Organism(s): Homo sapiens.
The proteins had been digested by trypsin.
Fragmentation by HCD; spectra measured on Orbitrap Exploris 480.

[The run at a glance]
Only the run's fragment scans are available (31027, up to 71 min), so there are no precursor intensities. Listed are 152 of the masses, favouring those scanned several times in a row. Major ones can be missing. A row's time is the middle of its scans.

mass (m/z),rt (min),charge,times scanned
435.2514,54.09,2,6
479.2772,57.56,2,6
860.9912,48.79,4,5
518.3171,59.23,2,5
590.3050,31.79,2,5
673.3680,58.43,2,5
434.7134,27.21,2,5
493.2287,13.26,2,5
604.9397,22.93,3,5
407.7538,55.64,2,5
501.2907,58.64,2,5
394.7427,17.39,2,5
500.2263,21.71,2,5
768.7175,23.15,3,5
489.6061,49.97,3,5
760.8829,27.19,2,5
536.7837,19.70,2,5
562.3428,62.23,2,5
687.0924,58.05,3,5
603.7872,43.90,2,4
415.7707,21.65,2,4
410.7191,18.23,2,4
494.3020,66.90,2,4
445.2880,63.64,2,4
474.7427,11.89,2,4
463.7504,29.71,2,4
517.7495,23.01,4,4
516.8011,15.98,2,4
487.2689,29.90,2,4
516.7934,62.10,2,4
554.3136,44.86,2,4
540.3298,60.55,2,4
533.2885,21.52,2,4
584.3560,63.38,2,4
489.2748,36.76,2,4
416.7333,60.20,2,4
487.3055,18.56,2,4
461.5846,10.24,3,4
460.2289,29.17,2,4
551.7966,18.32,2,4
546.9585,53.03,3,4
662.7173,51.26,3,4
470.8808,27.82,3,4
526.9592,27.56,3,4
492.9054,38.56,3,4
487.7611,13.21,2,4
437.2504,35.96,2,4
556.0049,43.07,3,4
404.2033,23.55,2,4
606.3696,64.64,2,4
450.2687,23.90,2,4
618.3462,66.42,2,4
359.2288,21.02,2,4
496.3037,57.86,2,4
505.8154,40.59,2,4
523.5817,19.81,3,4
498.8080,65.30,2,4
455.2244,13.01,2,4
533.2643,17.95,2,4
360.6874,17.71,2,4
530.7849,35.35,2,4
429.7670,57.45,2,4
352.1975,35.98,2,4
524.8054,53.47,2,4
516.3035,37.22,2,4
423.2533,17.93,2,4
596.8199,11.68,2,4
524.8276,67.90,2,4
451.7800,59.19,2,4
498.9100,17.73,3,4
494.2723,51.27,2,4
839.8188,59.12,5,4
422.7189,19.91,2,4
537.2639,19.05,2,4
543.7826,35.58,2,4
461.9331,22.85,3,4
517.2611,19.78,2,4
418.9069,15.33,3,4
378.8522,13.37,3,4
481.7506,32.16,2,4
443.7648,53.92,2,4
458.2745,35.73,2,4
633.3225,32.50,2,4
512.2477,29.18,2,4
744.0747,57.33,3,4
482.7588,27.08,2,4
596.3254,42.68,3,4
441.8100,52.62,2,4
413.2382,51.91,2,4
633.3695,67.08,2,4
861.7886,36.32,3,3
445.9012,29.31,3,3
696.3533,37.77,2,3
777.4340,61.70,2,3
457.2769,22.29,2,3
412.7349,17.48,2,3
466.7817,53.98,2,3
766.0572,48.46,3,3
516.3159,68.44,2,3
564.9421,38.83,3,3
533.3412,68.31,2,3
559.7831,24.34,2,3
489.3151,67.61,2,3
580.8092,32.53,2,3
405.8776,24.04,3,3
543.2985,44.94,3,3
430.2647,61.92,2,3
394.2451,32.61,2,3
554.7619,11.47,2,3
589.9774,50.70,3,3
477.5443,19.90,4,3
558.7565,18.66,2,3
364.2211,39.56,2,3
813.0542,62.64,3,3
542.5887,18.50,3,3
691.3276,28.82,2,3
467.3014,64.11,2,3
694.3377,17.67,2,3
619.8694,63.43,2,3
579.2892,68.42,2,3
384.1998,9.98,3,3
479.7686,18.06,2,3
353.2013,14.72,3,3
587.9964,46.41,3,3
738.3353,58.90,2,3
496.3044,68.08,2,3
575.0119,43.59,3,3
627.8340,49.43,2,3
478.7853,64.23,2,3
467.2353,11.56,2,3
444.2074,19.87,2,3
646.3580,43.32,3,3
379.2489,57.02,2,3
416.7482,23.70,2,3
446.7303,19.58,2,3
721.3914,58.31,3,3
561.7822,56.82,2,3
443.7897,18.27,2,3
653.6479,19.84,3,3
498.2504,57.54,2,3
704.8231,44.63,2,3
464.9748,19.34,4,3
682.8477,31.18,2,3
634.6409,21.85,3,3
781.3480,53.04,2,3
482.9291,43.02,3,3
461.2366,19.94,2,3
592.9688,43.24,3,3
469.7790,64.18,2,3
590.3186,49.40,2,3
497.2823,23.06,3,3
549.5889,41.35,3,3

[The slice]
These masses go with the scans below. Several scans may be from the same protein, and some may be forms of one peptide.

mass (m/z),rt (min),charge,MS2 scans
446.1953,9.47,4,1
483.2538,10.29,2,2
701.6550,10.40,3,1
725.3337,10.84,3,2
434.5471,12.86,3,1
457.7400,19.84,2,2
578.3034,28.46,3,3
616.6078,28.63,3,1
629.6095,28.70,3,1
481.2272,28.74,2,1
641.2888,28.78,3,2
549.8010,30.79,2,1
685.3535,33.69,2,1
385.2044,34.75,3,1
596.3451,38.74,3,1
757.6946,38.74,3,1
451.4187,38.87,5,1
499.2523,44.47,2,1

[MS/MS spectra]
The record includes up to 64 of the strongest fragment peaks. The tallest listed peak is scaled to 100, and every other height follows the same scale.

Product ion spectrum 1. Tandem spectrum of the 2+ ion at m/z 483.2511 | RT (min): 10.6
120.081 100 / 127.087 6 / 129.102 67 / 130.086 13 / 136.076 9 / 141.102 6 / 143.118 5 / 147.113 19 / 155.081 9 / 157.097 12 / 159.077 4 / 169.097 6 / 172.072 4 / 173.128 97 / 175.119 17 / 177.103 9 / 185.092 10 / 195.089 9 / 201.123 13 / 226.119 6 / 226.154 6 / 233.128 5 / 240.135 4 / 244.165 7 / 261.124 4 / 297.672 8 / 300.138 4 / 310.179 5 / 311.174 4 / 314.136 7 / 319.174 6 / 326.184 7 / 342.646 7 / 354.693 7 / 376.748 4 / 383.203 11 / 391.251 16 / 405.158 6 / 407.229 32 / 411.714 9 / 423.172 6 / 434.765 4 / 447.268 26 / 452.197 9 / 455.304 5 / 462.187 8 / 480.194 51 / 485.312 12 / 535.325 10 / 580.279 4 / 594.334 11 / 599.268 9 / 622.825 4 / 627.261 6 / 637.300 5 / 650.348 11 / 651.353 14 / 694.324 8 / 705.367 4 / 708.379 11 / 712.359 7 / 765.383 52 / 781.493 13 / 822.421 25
Peptide matches: {"SLDDKPYK": "99%"}
Peak labels: y1-H2O (129.10), y1-NH3 (130.09), Imm-Y (136.08), y1 (147.11), a2 (173.13), b2 (201.12), y2 (310.18), y3 (407.23), y4 (535.33), y5 (650.35), y6 (765.38)

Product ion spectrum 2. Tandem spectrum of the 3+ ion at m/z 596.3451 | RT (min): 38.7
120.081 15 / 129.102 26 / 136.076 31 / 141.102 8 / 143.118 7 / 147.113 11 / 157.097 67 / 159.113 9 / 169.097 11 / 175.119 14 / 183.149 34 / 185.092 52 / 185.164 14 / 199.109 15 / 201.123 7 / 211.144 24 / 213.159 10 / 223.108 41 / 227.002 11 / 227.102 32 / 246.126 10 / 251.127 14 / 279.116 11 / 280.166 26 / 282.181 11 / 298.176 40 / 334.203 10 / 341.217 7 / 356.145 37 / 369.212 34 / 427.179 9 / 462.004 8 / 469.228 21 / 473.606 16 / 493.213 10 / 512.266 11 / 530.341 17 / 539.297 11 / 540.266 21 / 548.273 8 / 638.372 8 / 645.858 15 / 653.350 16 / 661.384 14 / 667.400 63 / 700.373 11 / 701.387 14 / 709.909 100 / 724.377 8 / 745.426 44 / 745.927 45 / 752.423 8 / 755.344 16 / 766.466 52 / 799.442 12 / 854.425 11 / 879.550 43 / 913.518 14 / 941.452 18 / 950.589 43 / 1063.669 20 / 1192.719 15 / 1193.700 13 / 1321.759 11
Peptide matches: {"SPIAPEELALVHNLRK": "99%"}
Peak labels: y1-H2O (129.10), int(AP-CO) (141.10), y1 (147.11), a2 (157.10), int(AP) (169.10), int(PI-CO) (183.15), b2 (185.09), int(LV-CO) (185.16), int(PE-CO) (199.11), int(PI) (211.14), int(LV) (213.16), int(PE) (227.10), b3-H2O (280.17), int(PIA) (282.18), b3 (298.18), y5++ (334.20), a4 (341.22), int(PEE) (356.15), b4 (369.21), int(APEE) (427.18), int(PEEL) (469.23), y4 (530.34), int(PEELA) (540.27), int(PEELAL) (653.35), y11++ (661.38), y5 (667.40), y12++ (709.91), y13++ (745.43), y13++ 13C (745.93), y6 (766.47), y7 (879.55), y8 (950.59), y9 (1063.67), y10 (1192.72), y11 (1321.76)

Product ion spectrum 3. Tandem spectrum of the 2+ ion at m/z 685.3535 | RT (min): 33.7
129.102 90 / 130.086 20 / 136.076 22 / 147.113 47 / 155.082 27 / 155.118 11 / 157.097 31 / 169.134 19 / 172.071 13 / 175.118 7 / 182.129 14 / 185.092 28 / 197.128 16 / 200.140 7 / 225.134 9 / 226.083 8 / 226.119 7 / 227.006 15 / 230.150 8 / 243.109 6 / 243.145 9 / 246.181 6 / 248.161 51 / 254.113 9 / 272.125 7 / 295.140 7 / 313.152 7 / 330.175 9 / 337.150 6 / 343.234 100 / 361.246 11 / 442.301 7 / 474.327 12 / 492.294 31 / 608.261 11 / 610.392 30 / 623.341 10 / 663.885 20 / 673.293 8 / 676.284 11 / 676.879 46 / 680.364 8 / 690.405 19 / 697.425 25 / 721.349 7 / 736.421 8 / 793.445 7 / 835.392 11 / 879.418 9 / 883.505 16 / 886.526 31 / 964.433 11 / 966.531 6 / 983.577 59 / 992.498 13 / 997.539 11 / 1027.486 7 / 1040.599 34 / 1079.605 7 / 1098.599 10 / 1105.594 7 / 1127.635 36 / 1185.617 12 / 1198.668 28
Peptide matches: {"SPSTNWSPAVPVK": "90%"}
Peak labels: y1-H2O (129.10), y1-NH3 (130.09), y1 (147.11), a2 (157.10), b2 (185.09), y2 (246.18), b3-H2O (254.11), b3 (272.13), y3 (343.23), y4 (442.30), y6 (610.39), b6 (673.29), y7 (697.43), y8 (883.51), y9 (997.54), b10 (1027.49), y10 (1098.60), y11 (1185.62)

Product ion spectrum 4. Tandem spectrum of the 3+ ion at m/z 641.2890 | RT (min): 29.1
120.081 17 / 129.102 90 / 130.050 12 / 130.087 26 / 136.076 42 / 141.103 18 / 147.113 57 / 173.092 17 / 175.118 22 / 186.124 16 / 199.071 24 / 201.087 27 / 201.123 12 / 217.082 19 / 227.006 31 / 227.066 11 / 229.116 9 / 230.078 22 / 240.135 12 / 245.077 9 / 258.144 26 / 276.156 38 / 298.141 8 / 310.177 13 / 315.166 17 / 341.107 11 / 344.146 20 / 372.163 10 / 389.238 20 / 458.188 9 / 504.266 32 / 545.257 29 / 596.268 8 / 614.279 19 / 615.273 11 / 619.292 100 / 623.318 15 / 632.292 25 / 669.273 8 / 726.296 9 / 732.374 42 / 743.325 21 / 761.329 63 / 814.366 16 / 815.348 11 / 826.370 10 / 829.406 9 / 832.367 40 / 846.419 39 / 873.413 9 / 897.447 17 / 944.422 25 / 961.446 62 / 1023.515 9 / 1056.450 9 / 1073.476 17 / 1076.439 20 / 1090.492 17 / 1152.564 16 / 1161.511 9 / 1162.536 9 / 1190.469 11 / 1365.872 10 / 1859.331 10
Peptide matches: {"(cam)-KETESEAEDNLDDLEK": "85%"}
Peak labels: y1-H2O (129.10), y1-NH3 (130.09), y1 (147.11), int(EA-CO) (173.09), b1 (186.12), int(ES-H2O) (199.07), int(EA) (201.09), int(LD-CO) (201.12), int(ES) (217.08), int(ED-H2O) (227.07), int(LD) (229.12), int(DN) (230.08), int(ED) (245.08), y2-H2O (258.14), y2 (276.16), b2-NH3 (298.14), b2 (315.17), int(LDD) (344.15), b6-H2O++ (372.16), y3 (389.24), int(DNLD) (458.19), y4 (504.27), b4 (545.26), b5-H2O (614.28), y5 (619.29), b5 (632.29), y6 (732.37), b6-H2O (743.33), b6 (761.33), b7-NH3 (815.35), b7 (832.37), y7 (846.42), y8-NH3 (944.42), y8 (961.45), b9 (1076.44), y9 (1090.49), b10 (1190.47)

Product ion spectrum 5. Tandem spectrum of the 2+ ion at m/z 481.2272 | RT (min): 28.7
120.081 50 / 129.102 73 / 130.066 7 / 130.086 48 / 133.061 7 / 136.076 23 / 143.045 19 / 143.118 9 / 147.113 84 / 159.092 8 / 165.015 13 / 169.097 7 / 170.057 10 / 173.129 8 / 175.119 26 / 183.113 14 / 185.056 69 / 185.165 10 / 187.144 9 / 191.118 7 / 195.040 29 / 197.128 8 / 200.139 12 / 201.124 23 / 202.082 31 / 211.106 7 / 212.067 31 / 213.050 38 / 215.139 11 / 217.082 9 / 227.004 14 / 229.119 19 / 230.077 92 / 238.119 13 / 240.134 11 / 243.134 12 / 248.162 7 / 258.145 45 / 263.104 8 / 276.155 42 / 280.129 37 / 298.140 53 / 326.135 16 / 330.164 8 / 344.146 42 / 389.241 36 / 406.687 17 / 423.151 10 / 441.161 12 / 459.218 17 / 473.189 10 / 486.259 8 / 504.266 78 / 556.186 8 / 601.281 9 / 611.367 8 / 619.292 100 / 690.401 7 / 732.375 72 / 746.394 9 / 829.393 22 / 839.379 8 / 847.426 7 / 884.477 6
Relative to scan 4, the neutral mass is about 960.41 Da lighter. Shared peaks include scan 4's y1, y2, y3, y4, y5 and y6.
Peptide matches: {"DNLDDLEK": "99%"}
Peak labels: y1-H2O (129.10), y1-NH3 (130.09), y1 (147.11), int(LD-CO) (201.12), a2 (202.08), b2-H2O (212.07), b2-NH3 (213.05), int(LE-CO) (215.14), int(LD) (229.12), b2 (230.08), int(LE) (243.13), y2-H2O (258.15), y2 (276.16), b3-NH3 (326.14), int(LDD) (344.15), y3 (389.24), b4-NH3 (441.16), int(DDLE) (473.19), y4-H2O (486.26), y4 (504.27), b5-NH3 (556.19), y5-H2O (601.28), y5 (619.29), y6 (732.38), y7-NH3 (829.39)

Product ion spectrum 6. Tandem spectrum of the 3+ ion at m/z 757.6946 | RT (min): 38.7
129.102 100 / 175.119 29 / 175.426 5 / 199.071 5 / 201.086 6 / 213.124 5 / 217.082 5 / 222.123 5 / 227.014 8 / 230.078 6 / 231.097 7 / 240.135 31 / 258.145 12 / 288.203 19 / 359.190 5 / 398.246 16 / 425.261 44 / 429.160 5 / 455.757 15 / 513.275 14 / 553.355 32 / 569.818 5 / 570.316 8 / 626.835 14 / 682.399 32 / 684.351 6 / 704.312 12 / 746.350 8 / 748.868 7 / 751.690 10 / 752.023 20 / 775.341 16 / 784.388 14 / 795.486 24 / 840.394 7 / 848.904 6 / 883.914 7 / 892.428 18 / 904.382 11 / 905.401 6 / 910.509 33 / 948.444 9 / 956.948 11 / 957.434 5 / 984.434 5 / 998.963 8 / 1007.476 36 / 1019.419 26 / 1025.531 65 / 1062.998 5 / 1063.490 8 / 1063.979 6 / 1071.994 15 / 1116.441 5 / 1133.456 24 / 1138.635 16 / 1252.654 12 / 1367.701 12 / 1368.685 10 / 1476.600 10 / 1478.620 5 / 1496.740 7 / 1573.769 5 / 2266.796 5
Peptide matches: {"KETESEAEDNLDDLEKHLR": "99%"}
Peak labels: y1 (175.12), int(ES-H2O) (199.07), int(EA) (201.09), int(ES) (217.08), int(DN) (230.08), int(ET) (231.10), b2-H2O (240.14), b2 (258.15), y2 (288.20), b3 (359.19), y6++ (398.25), y3 (425.26), y7++ (455.76), y8++ (513.28), y4 (553.36), y9++ (569.82), y10++ (626.84), y5 (682.40), y11++ (684.35), b6 (704.31), y12++ (748.87), parent-H2O+++ (751.69), parent-NH3+++ (752.02), b7 (775.34), y13++ (784.39), y6 (795.49), y14-NH3++ (840.39), y14++ (848.90), y15-NH3++ (883.91), y15++ (892.43), b8 (904.38), y7 (910.51), y16-NH3++ (948.44), y16++ (956.95), y17-NH3++ (998.96), y17++ (1007.48), b9 (1019.42), y8 (1025.53), y18-H2O++ (1063.00), y18-NH3++ (1063.49), y18++ (1071.99), b10-NH3 (1116.44), b10 (1133.46), y9 (1138.64), y10 (1252.65), y11 (1367.70), b13 (1476.60), y12 (1496.74)

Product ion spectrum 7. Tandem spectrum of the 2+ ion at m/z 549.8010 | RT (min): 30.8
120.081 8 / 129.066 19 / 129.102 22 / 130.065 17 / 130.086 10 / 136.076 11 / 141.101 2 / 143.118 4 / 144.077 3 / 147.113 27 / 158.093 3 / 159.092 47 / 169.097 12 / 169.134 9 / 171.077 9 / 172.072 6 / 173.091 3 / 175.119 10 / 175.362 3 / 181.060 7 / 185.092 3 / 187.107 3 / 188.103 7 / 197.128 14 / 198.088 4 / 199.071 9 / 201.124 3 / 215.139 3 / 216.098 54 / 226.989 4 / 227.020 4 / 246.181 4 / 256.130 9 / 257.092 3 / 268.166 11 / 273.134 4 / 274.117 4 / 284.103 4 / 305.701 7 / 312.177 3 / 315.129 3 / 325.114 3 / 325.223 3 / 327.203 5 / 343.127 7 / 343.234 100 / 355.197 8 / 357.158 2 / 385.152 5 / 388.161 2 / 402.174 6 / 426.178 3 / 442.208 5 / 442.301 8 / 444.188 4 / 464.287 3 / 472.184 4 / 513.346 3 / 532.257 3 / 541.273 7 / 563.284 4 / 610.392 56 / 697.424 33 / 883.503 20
Against scan 3, the neutral mass is about 271.11 Da lighter. Recurring here: that scan's y1, y2, y3, y4, y6, y7 and y8.
Peptide matches: {"TNWSPAVPVK": "99%"}
Peak labels: y1-H2O (129.10), y1-NH3 (130.09), int(PA-CO) (141.10), y1 (147.11), Imm-W (159.09), int(PA) (169.10), int(VP-CO) (169.13), int(SP) (185.09), a2 (188.10), int(VP) (197.13), b2-H2O (198.09), b2-NH3 (199.07), b2 (216.10), y2 (246.18), int(SPA) (256.13), int(PAV) (268.17), int(WS) (274.12), y6++ (305.70), y3-H2O (325.22), y3 (343.23), int(SPAV) (355.20), b3-NH3 (385.15), int(NWS) (388.16), b3 (402.17), int(WSPA) (442.21), y4 (442.30), int(PAVPV) (464.29), b4-NH3 (472.18), y6 (610.39), y7 (697.42), y8 (883.50)

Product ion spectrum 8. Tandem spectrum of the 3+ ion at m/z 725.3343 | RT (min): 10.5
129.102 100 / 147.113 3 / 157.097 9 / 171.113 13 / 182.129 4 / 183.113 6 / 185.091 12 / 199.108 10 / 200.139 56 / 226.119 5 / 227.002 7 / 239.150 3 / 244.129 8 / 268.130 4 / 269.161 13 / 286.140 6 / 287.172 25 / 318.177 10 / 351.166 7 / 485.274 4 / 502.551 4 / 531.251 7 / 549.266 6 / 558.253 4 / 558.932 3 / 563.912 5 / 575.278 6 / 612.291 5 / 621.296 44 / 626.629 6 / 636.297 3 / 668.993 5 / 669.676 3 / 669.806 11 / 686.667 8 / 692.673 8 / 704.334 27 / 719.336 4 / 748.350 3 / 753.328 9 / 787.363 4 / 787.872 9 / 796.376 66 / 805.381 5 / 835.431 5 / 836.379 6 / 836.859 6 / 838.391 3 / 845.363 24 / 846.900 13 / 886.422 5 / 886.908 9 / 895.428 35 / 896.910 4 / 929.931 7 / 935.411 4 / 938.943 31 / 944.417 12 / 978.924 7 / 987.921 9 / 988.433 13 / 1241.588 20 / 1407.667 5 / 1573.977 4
Peptide matches: {"AKSPTPSPS(ph)PPRNSDQEGGGK": "90%"}
Peak labels: y1-H2O (129.10), y1 (147.11), int(SP-CO) (157.10), int(PT-CO) (171.11), b2-H2O (182.13), b2-NH3 (183.11), int(SP) (185.09), int(PT) (199.11), b2 (200.14), y3-NH3 (244.13), int(SPT-H2O) (268.13), b3-H2O (269.16), int(SPT) (286.14), b3 (287.17), y4 (318.18), b5 (485.27), y6-NH3 (558.25), y6 (575.28), y12-H2O++ (612.29), y12++ (621.30), parent-H3PO4+++ (692.67), y14-H3PO4++ (704.33), parent-H2O+++ (719.34), y14++ (753.33), y16-H3PO4++ (796.38), b9-H3PO4 (835.43), y16-NH3++ (836.86), y16++ (845.36), y17-H3PO4++ (846.90), y18-H3PO4++ (895.43), y18-H2O++ (935.41), y19-H3PO4++ (938.94), y18++ (944.42), y19-H2O++ (978.92), y12 (1241.59), y14-H3PO4 (1407.67)

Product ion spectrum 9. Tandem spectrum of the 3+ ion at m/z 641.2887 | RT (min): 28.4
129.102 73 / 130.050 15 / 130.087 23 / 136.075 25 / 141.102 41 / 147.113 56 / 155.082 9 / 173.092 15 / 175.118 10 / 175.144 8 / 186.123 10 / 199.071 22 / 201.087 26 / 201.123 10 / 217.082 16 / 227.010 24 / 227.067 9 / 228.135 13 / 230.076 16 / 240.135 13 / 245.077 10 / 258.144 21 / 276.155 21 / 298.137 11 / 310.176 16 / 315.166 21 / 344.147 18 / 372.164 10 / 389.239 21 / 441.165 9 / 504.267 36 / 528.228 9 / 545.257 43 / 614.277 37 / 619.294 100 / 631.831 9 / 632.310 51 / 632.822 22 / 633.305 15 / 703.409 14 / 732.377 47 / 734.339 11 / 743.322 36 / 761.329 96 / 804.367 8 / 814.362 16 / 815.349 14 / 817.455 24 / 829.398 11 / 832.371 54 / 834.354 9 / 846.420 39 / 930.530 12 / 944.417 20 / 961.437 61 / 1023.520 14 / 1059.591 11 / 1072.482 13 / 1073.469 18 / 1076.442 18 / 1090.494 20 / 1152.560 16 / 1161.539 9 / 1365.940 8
The same precursor as scan 4. The peaks in common include that scan's y2, y3, y4, y5, y6, y7, y8 and y9.
Peptide matches: {"(cam)-KETESEAEDNLDDLEK": "90%"}
Peak labels: y1-H2O (129.10), y1-NH3 (130.09), y1 (147.11), int(EA-CO) (173.09), b1 (186.12), int(ES-H2O) (199.07), int(EA) (201.09), int(ES) (217.08), int(ED-H2O) (227.07), int(NL) (228.14), int(DN) (230.08), int(ED) (245.08), y2-H2O (258.14), y2 (276.16), b2-NH3 (298.14), b2 (315.17), int(LDD) (344.15), b6-H2O++ (372.16), y3 (389.24), y4 (504.27), b4-NH3 (528.23), b4 (545.26), b5-H2O (614.28), y5 (619.29), y6 (732.38), b6-H2O (743.32), b6 (761.33), a7 (804.37), b7-H2O (814.36), b7-NH3 (815.35), y7-NH3 (829.40), b7 (832.37), y7 (846.42), y8-NH3 (944.42), y8 (961.44), y9-H2O (1072.48), y9-NH3 (1073.47), b9 (1076.44), y9 (1090.49), y10 (1161.54)

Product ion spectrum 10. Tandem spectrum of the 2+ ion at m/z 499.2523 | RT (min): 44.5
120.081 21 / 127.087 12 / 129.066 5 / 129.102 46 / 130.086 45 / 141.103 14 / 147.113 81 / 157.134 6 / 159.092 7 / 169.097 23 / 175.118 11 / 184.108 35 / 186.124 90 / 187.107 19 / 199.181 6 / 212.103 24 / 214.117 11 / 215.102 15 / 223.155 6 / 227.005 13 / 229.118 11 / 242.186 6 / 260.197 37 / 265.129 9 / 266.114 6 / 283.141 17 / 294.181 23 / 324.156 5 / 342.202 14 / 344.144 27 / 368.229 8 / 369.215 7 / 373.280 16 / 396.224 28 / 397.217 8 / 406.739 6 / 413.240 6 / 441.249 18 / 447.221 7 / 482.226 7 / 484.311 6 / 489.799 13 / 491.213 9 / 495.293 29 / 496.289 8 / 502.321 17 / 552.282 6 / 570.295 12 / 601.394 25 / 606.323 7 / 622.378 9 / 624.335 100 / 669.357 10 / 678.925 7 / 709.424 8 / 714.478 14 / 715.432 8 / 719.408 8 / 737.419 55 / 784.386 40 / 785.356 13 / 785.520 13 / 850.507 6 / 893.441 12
Peptide matches: {"NVDVEFFK": "99%"}
Peak labels: Imm-F (120.08), y1-H2O (129.10), y1-NH3 (130.09), y1 (147.11), a2 (186.12), b2 (214.12), y2 (294.18), int(DVE) (344.14), y3 (441.25), int(DVEF) (491.21), y4-H2O (552.28), y4 (570.30), y5 (669.36), y6 (784.39)

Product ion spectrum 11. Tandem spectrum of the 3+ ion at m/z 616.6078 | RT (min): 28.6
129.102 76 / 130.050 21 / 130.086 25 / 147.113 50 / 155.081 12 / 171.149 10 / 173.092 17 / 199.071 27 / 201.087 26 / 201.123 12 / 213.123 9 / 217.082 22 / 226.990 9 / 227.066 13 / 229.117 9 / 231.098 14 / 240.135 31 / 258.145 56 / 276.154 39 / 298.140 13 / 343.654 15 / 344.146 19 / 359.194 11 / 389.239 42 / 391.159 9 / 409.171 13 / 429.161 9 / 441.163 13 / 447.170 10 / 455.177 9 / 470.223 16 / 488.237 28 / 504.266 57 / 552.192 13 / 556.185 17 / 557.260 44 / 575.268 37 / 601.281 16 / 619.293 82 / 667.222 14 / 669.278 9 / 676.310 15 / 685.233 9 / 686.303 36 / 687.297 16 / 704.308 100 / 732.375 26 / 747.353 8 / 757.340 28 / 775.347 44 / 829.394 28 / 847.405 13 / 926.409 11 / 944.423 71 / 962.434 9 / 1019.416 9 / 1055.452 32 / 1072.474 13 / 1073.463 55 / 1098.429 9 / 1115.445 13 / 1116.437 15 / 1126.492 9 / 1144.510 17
Relative to scan 9, this peptide measures about 74.04 Da lighter. Recurring here: that scan's y1, y2, y3, y4, y5 and y6.
Peptide matches: {"KETESEAEDN(-nh3)LDDLEK": "90%"}
Peak labels: y1-H2O (129.10), y1-NH3 (130.09), y1 (147.11), int(EA-CO) (173.09), int(ES-H2O) (199.07), int(EA) (201.09), int(LD-CO) (201.12), int(ES) (217.08), int(LD) (229.12), int(ET) (231.10), b2-H2O (240.14), b2 (258.15), y2 (276.15), b6-H2O++ (343.65), b6-NH3++ (344.15), b3 (359.19), y3 (389.24), int(DN(-nh3)LD) (441.16), int(ETES) (447.17), int(EDN(-nh3)L) (455.18), b4-H2O (470.22), b4 (488.24), y4 (504.27), b5-H2O (557.26), b5 (575.27), y5-H2O (601.28), y5 (619.29), a6 (676.31), b6-H2O (686.30), b6 (704.31), y6 (732.38), a7 (747.35), b7-H2O (757.34), b7 (775.35), y7 (829.39), y8-H2O (926.41), y8 (944.42), b9 (1019.42), y9-H2O (1055.45), y9 (1073.46), b10-H2O (1098.43), b10 (1116.44), y10-H2O (1126.49), y10 (1144.51)

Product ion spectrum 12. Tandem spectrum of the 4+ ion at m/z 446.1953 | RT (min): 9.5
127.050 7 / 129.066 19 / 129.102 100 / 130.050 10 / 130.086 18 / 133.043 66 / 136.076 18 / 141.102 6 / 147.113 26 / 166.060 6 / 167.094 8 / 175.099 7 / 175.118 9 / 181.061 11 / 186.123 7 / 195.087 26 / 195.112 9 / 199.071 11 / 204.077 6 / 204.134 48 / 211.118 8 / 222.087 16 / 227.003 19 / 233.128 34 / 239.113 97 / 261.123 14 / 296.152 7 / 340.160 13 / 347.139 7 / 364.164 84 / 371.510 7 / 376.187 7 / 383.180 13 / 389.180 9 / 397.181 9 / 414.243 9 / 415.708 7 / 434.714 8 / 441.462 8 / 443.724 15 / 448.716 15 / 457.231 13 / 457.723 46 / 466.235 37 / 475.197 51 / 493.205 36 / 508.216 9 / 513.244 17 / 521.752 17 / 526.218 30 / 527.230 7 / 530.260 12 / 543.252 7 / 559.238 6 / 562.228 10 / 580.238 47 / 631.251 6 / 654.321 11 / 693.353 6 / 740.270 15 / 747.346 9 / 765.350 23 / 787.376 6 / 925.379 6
Peptide matches: {"THTGEKPYQC(cam)SEC(cam)GK": "99%"}
Peak labels: y1-H2O (129.10), y1-NH3 (130.09), Imm-C(cam) (133.04), Imm-Y (136.08), y1 (147.11), y2-H2O (186.12), y2 (204.13), a2 (211.12), int(PY-CO) (233.13), b2 (239.11), int(PY) (261.12), b3 (340.16), y3-NH3 (347.14), y3 (364.16), b7++ (376.19), int(PYQ) (389.18), b4 (397.18), b8-H2O++ (448.72), b8++ (457.72), y4-H2O (475.20), y4 (493.21), b5-H2O (508.22), b9-NH3++ (513.24), b9++ (521.75), b5 (526.22), y5-H2O (562.23), y5 (580.24), b6 (654.32), y6 (740.27)

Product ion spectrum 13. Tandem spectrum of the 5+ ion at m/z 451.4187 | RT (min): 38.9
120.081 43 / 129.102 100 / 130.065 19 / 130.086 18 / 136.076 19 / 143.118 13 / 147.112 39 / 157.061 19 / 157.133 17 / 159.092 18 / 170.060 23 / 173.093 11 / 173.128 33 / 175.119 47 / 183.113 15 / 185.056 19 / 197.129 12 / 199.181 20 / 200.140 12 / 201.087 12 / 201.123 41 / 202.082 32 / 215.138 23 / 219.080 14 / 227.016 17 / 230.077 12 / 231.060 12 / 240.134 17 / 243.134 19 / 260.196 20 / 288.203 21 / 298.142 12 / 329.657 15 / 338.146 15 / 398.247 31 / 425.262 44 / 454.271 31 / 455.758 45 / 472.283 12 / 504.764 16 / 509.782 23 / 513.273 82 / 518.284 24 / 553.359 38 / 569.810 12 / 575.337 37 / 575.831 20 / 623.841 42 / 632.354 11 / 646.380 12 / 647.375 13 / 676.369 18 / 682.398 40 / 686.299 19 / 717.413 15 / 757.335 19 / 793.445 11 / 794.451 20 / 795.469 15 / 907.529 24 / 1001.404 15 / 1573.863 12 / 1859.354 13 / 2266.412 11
Peptide matches: {"KET(-h2o)ESEAEDNLDDLEKHLR": "25%", "KE(-h2o)TESEAEDNLDDLEKHLR": "25%", "KETES(-h2o)EAEDNLDDLEKHLR": "15%", "KETESE(-h2o)AEDNLDDLEKHLR": "10%"}
The peaks do not settle the modification site.
Peak labels (top candidate): y1 (175.12), b2-H2O (240.13), y2 (288.20), y6++ (398.25), y3 (425.26), y7++ (455.76), y8-NH3++ (504.76), y8++ (513.27), y4 (553.36), y9++ (569.81), y5 (682.40), b6 (686.30), b7 (757.34), b9 (1001.40)

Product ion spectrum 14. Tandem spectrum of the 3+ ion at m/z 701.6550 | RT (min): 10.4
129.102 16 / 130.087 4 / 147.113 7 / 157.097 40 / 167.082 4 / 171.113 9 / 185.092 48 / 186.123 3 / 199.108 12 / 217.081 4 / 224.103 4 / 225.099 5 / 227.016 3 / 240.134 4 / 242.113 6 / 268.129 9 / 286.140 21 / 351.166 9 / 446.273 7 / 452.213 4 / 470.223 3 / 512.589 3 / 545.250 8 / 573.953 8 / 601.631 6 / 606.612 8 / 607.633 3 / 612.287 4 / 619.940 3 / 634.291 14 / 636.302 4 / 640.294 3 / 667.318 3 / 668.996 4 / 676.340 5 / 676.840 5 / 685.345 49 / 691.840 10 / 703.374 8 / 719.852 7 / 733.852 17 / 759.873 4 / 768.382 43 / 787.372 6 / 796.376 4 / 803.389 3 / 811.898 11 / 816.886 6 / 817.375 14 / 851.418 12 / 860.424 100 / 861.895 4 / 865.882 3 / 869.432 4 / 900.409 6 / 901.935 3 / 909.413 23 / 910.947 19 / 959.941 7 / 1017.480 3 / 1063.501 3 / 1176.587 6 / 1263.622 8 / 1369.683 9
Peptide matches: {"SPTPSPS(ph)PPRNSDQEGGGKK": "98%"}
Peak labels: y1-H2O (129.10), y1-NH3 (130.09), y1 (147.11), a2 (157.10), b2-H2O (167.08), int(PT-CO) (171.11), b2 (185.09), int(GK) (186.12), int(PT) (199.11), b3-H2O (268.13), b3 (286.14), y5 (446.27), b5-H2O (452.21), b5 (470.22), y17+++ (606.61), b7-H3PO4 (636.30), y18+++ (640.29), int(PPRNSD) (667.32), parent-H3PO4+++ (669.00), y13-H2O++ (676.34), y13-H2O++ 13C (676.84), y13++ (685.35), y7 (703.37), y14-H3PO4++ (719.85), y15-H3PO4++ (768.38), y16-H3PO4++ (811.90), y15++ (817.38), y17-H3PO4++ (860.42), b18-H3PO4++ (865.88), y17-H2O++ (900.41), y17++ (909.41), y18-H3PO4++ (910.95), y18++ (959.94), y13 (1369.68)

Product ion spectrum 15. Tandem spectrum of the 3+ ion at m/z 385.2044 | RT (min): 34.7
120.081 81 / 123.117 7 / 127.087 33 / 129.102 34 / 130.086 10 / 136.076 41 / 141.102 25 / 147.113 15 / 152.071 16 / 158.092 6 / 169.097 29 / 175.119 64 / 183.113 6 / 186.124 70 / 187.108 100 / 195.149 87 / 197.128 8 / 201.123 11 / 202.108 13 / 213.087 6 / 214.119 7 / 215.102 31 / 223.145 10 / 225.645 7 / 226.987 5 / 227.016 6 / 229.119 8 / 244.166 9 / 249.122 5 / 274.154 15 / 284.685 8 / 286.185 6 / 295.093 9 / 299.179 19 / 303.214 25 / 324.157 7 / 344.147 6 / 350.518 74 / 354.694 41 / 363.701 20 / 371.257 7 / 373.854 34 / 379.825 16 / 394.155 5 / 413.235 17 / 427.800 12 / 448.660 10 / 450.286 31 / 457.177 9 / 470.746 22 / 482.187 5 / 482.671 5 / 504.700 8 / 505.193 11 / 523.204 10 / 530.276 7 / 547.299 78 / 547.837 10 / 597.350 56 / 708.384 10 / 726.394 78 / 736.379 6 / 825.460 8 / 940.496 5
Against scan 10, this peptide measures about 156.10 Da heavier. Shared peaks include that scan's b2. Moved by the same mass: that scan's y1 to 303.21 (y2 here), y2 to 450.29 (y3 here), y3 to 597.35 (y4 here), y4 to 726.39 (y5 here), y5 to 825.46 (y6 here).
Peptide matches: {"NVDVEFFKR": "99%"}
Peak labels: Imm-F (120.08), y1-NH3 (158.09), y1 (175.12), a2 (186.12), b2 (214.12), y3++ (225.65), y2-NH3 (286.19), y4++ (299.18), y2 (303.21), int(DVE) (344.15), y5-H2O++ (354.69), y5++ (363.70), y6++ (413.24), y3 (450.29), y7++ (470.75), y4 (597.35), y5-H2O (708.38), y5 (726.39), y6 (825.46), y7 (940.50)

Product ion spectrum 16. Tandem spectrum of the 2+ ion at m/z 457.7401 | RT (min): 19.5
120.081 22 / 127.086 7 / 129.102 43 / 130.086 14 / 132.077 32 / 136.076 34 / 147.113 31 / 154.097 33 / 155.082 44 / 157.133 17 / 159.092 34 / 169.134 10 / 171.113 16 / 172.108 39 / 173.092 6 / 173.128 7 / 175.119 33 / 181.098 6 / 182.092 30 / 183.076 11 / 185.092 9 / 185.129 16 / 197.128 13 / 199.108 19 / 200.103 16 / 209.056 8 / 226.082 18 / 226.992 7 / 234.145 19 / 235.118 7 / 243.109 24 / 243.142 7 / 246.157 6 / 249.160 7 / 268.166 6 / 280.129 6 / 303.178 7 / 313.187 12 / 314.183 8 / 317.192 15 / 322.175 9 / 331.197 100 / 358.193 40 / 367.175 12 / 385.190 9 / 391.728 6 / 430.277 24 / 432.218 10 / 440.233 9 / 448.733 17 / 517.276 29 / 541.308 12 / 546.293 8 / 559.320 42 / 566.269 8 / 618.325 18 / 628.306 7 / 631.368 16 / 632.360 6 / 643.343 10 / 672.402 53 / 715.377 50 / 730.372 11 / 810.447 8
Peptide matches: {"QAPTWPSK": "99%"}
Peak labels: y1-H2O (129.10), y1-NH3 (130.09), y1 (147.11), Imm-W (159.09), a2 (172.11), b2-H2O (182.09), b2-NH3 (183.08), b2 (200.10), y2 (234.15), b3-NH3 (280.13), y3-H2O (313.19), y3 (331.20), y6++ (358.19), int(PTW-H2O) (367.18), int(PTW) (385.19), parent-H2O++ (448.73), y4 (517.28), b5-H2O (566.27), y5 (618.33), y6 (715.38)

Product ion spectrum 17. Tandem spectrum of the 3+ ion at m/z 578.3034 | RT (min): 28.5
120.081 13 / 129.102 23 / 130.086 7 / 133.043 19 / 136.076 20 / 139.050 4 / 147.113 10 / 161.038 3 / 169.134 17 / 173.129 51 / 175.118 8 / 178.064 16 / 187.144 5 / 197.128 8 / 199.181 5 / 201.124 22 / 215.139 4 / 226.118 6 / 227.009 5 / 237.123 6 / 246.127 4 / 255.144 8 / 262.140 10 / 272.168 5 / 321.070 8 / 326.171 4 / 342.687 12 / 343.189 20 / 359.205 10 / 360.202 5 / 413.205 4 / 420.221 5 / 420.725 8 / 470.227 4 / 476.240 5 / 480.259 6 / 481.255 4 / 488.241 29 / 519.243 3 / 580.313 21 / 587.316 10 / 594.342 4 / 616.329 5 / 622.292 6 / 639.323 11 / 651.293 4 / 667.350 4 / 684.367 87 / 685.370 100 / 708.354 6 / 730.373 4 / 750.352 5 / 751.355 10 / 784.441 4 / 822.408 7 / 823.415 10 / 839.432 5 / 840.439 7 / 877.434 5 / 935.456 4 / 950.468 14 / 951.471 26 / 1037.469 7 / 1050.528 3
Peptide matches: {"SIAAHLDNQVPVESPR": "99%"}
Peak labels: a2 (173.13), y1 (175.12), b2 (201.12), y2-NH3 (255.14), y2 (272.17), int(PVE) (326.17), y6++ (342.69), y3 (359.21), int(PVES) (413.21), y4-H2O (470.23), b5 (480.26), y4 (488.24), y5 (587.32), y6-NH3 (667.35), y6 (684.37), b7 (708.35), b8 (822.41), b9 (950.47)

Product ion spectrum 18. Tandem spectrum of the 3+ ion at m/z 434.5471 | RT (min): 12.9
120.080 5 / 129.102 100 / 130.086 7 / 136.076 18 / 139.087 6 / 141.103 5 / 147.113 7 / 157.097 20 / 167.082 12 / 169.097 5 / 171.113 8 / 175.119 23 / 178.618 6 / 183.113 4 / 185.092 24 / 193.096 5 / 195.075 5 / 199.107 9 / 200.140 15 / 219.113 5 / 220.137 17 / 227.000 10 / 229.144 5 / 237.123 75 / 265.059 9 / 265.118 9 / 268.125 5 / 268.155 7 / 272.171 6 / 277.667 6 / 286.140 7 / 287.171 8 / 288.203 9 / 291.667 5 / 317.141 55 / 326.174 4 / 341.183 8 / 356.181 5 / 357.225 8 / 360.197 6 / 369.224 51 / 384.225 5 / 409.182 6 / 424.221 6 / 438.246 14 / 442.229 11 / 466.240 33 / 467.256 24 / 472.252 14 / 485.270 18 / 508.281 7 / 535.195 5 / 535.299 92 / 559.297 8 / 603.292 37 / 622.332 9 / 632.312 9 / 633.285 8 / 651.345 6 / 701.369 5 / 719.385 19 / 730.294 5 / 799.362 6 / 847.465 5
Relative to scan 8, the neutral mass is about 872.36 Da lighter. Recurring here: that scan's b2, b3 and b5. Moved by the same mass, divided by the ion's charge: that scan's y12 to 369.22 (y3 here), y14++ to 317.14 (y5++ here), y16++ to 409.18 (y7++ here).
Peptide matches: {"AKSPTPSPS(ph)PPR": "99%"}
Peak labels: int(SP-CO) (157.10), int(SP-H2O) (167.08), int(PT-CO) (171.11), y1 (175.12), b2-NH3 (183.11), int(SP) (185.09), int(PT) (199.11), b2 (200.14), int(PS(ph)) (265.06), y5-H3PO4++ (268.16), y2 (272.17), int(SPT) (286.14), b3 (287.17), b6++ (291.67), y5++ (317.14), b7-H2O++ (326.17), y7-H3PO4++ (360.20), y3 (369.22), b4 (384.23), y7++ (409.18), y4-H3PO4 (438.25), b5-H2O (467.26), b5 (485.27), y5-H3PO4 (535.30), y6-H3PO4 (622.33), y5 (633.29), b7-H2O (651.35), y7-H3PO4 (719.39), y7-H2O (799.36)

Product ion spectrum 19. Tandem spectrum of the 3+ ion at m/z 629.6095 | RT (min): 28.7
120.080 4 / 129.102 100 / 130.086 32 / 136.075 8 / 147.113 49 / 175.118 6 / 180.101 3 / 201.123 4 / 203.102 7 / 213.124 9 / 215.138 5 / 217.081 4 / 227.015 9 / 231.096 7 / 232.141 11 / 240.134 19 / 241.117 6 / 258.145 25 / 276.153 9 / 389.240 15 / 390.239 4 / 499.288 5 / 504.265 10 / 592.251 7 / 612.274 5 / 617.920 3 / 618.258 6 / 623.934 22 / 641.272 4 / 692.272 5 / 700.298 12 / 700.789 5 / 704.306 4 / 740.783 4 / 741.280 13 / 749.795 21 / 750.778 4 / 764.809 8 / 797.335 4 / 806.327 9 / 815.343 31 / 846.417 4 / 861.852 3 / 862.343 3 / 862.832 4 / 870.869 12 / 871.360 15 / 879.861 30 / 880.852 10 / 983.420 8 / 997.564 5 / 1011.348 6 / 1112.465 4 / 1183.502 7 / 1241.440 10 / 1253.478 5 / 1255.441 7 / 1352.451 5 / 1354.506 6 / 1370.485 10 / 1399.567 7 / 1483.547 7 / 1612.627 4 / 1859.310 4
Relative to scan 9, this peptide measures about 35.04 Da lighter. The peaks in common include scan 9's y1, y2, y3, y4 and y7.
Peptide matches: {"KETESEAEDNLDDLEK, carrying a sodium ion in place of a proton (+21.982 Da) at an undetermined site": "90%"}
Peak labels: y1-H2O (129.10), y1-NH3 (130.09), y1 (147.11), b3++ (180.10), int(ET-CO) (203.10), int(ES) (217.08), int(ET) (231.10), b2-H2O (240.13), b2-NH3 (241.12), b2 (258.15), y2 (276.15), y3 (389.24), y4 (504.27), y10++ (592.25), parent-NH3+++ (623.93), b12++ (692.27), y12++ (700.30), b6 (704.31), b13-H2O++ (740.78), b13-NH3++ (741.28), b13++ (749.80), y13++ (764.81), b14-H2O++ (797.34), b14++ (806.33), y14++ (815.34), y7 (846.42), b15-H2O++ (861.85), b15-NH3++ (862.34), b15++ (870.87), y15-NH3++ (871.36), y15++ (879.86), y8 (983.42), y9 (1112.47), y10 (1183.50), y12 (1399.57), y14-NH3 (1612.63)

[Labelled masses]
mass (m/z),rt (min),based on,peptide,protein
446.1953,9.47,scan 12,THTGEKPYQC(cam)SEC(cam)GK,ZNF22 (or a close relative)
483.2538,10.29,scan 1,SLDDKPYK,ZNF22
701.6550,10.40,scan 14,SPTPSPS(ph)PPRNSDQEGGGKK,SRRM1
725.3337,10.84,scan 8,AKSPTPSPS(ph)PPRNSDQEGGGK,SRRM1
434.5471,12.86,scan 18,AKSPTPSPS(ph)PPR,SRRM1
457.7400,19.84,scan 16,QAPTWPSK,LORICRIN
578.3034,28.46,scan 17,SIAAHLDNQVPVESPR,DAP3
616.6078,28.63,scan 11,KETESEAEDN(-nh3)LDDLEK,SRRM1
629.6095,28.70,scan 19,"KETESEAEDNLDDLEK and a sodium ion in place of a proton (+21.982 Da), position not fixed by the fragments",SRRM1
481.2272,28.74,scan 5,DNLDDLEK,SRRM1
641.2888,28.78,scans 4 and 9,(cam)-KETESEAEDNLDDLEK,SRRM1
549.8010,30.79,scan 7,TNWSPAVPVK,SRRM1
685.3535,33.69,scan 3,SPSTNWSPAVPVK,SRRM1
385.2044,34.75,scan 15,NVDVEFFKR,MAP1B
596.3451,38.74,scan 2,SPIAPEELALVHNLRK,DAP3
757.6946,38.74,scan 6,KETESEAEDNLDDLEKHLR,SRRM1
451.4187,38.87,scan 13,KET(-h2o)ESEAEDNLDDLEKHLR (only a guess),"SRRM1, if the peptide is right"
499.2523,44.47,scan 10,NVDVEFFK,MAP1B

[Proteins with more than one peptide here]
- Scans 1 and 12: 2 peptides of Zinc finger protein 22 (ZNF22, P17026). These scans cover residues 49-56 and 160-174 of its 224 residues. 1 of the peptides could also come from a close relative.
- Scans 2 and 17: 2 peptides of Small ribosomal subunit protein mS29 (DAP3, P51398). These scans cover residues 31-46 and 280-295 of its 398 residues.
- Scans 3, 4, 5, 6, 7, 8, 9, 11, 14, 18 and 19: 8 peptides of Serine/arginine repetitive matrix protein 1 (SRRM1, Q8IYB3). These scans cover residues 775-787, 789-810 and 870-888 of its 904 residues. Scan 13 may belong here too.
- Scans 10 and 15: 2 peptides of Microtubule-associated protein 1B (MAP1B, P46821). These scans cover residues 2371-2379 of its 2468 residues.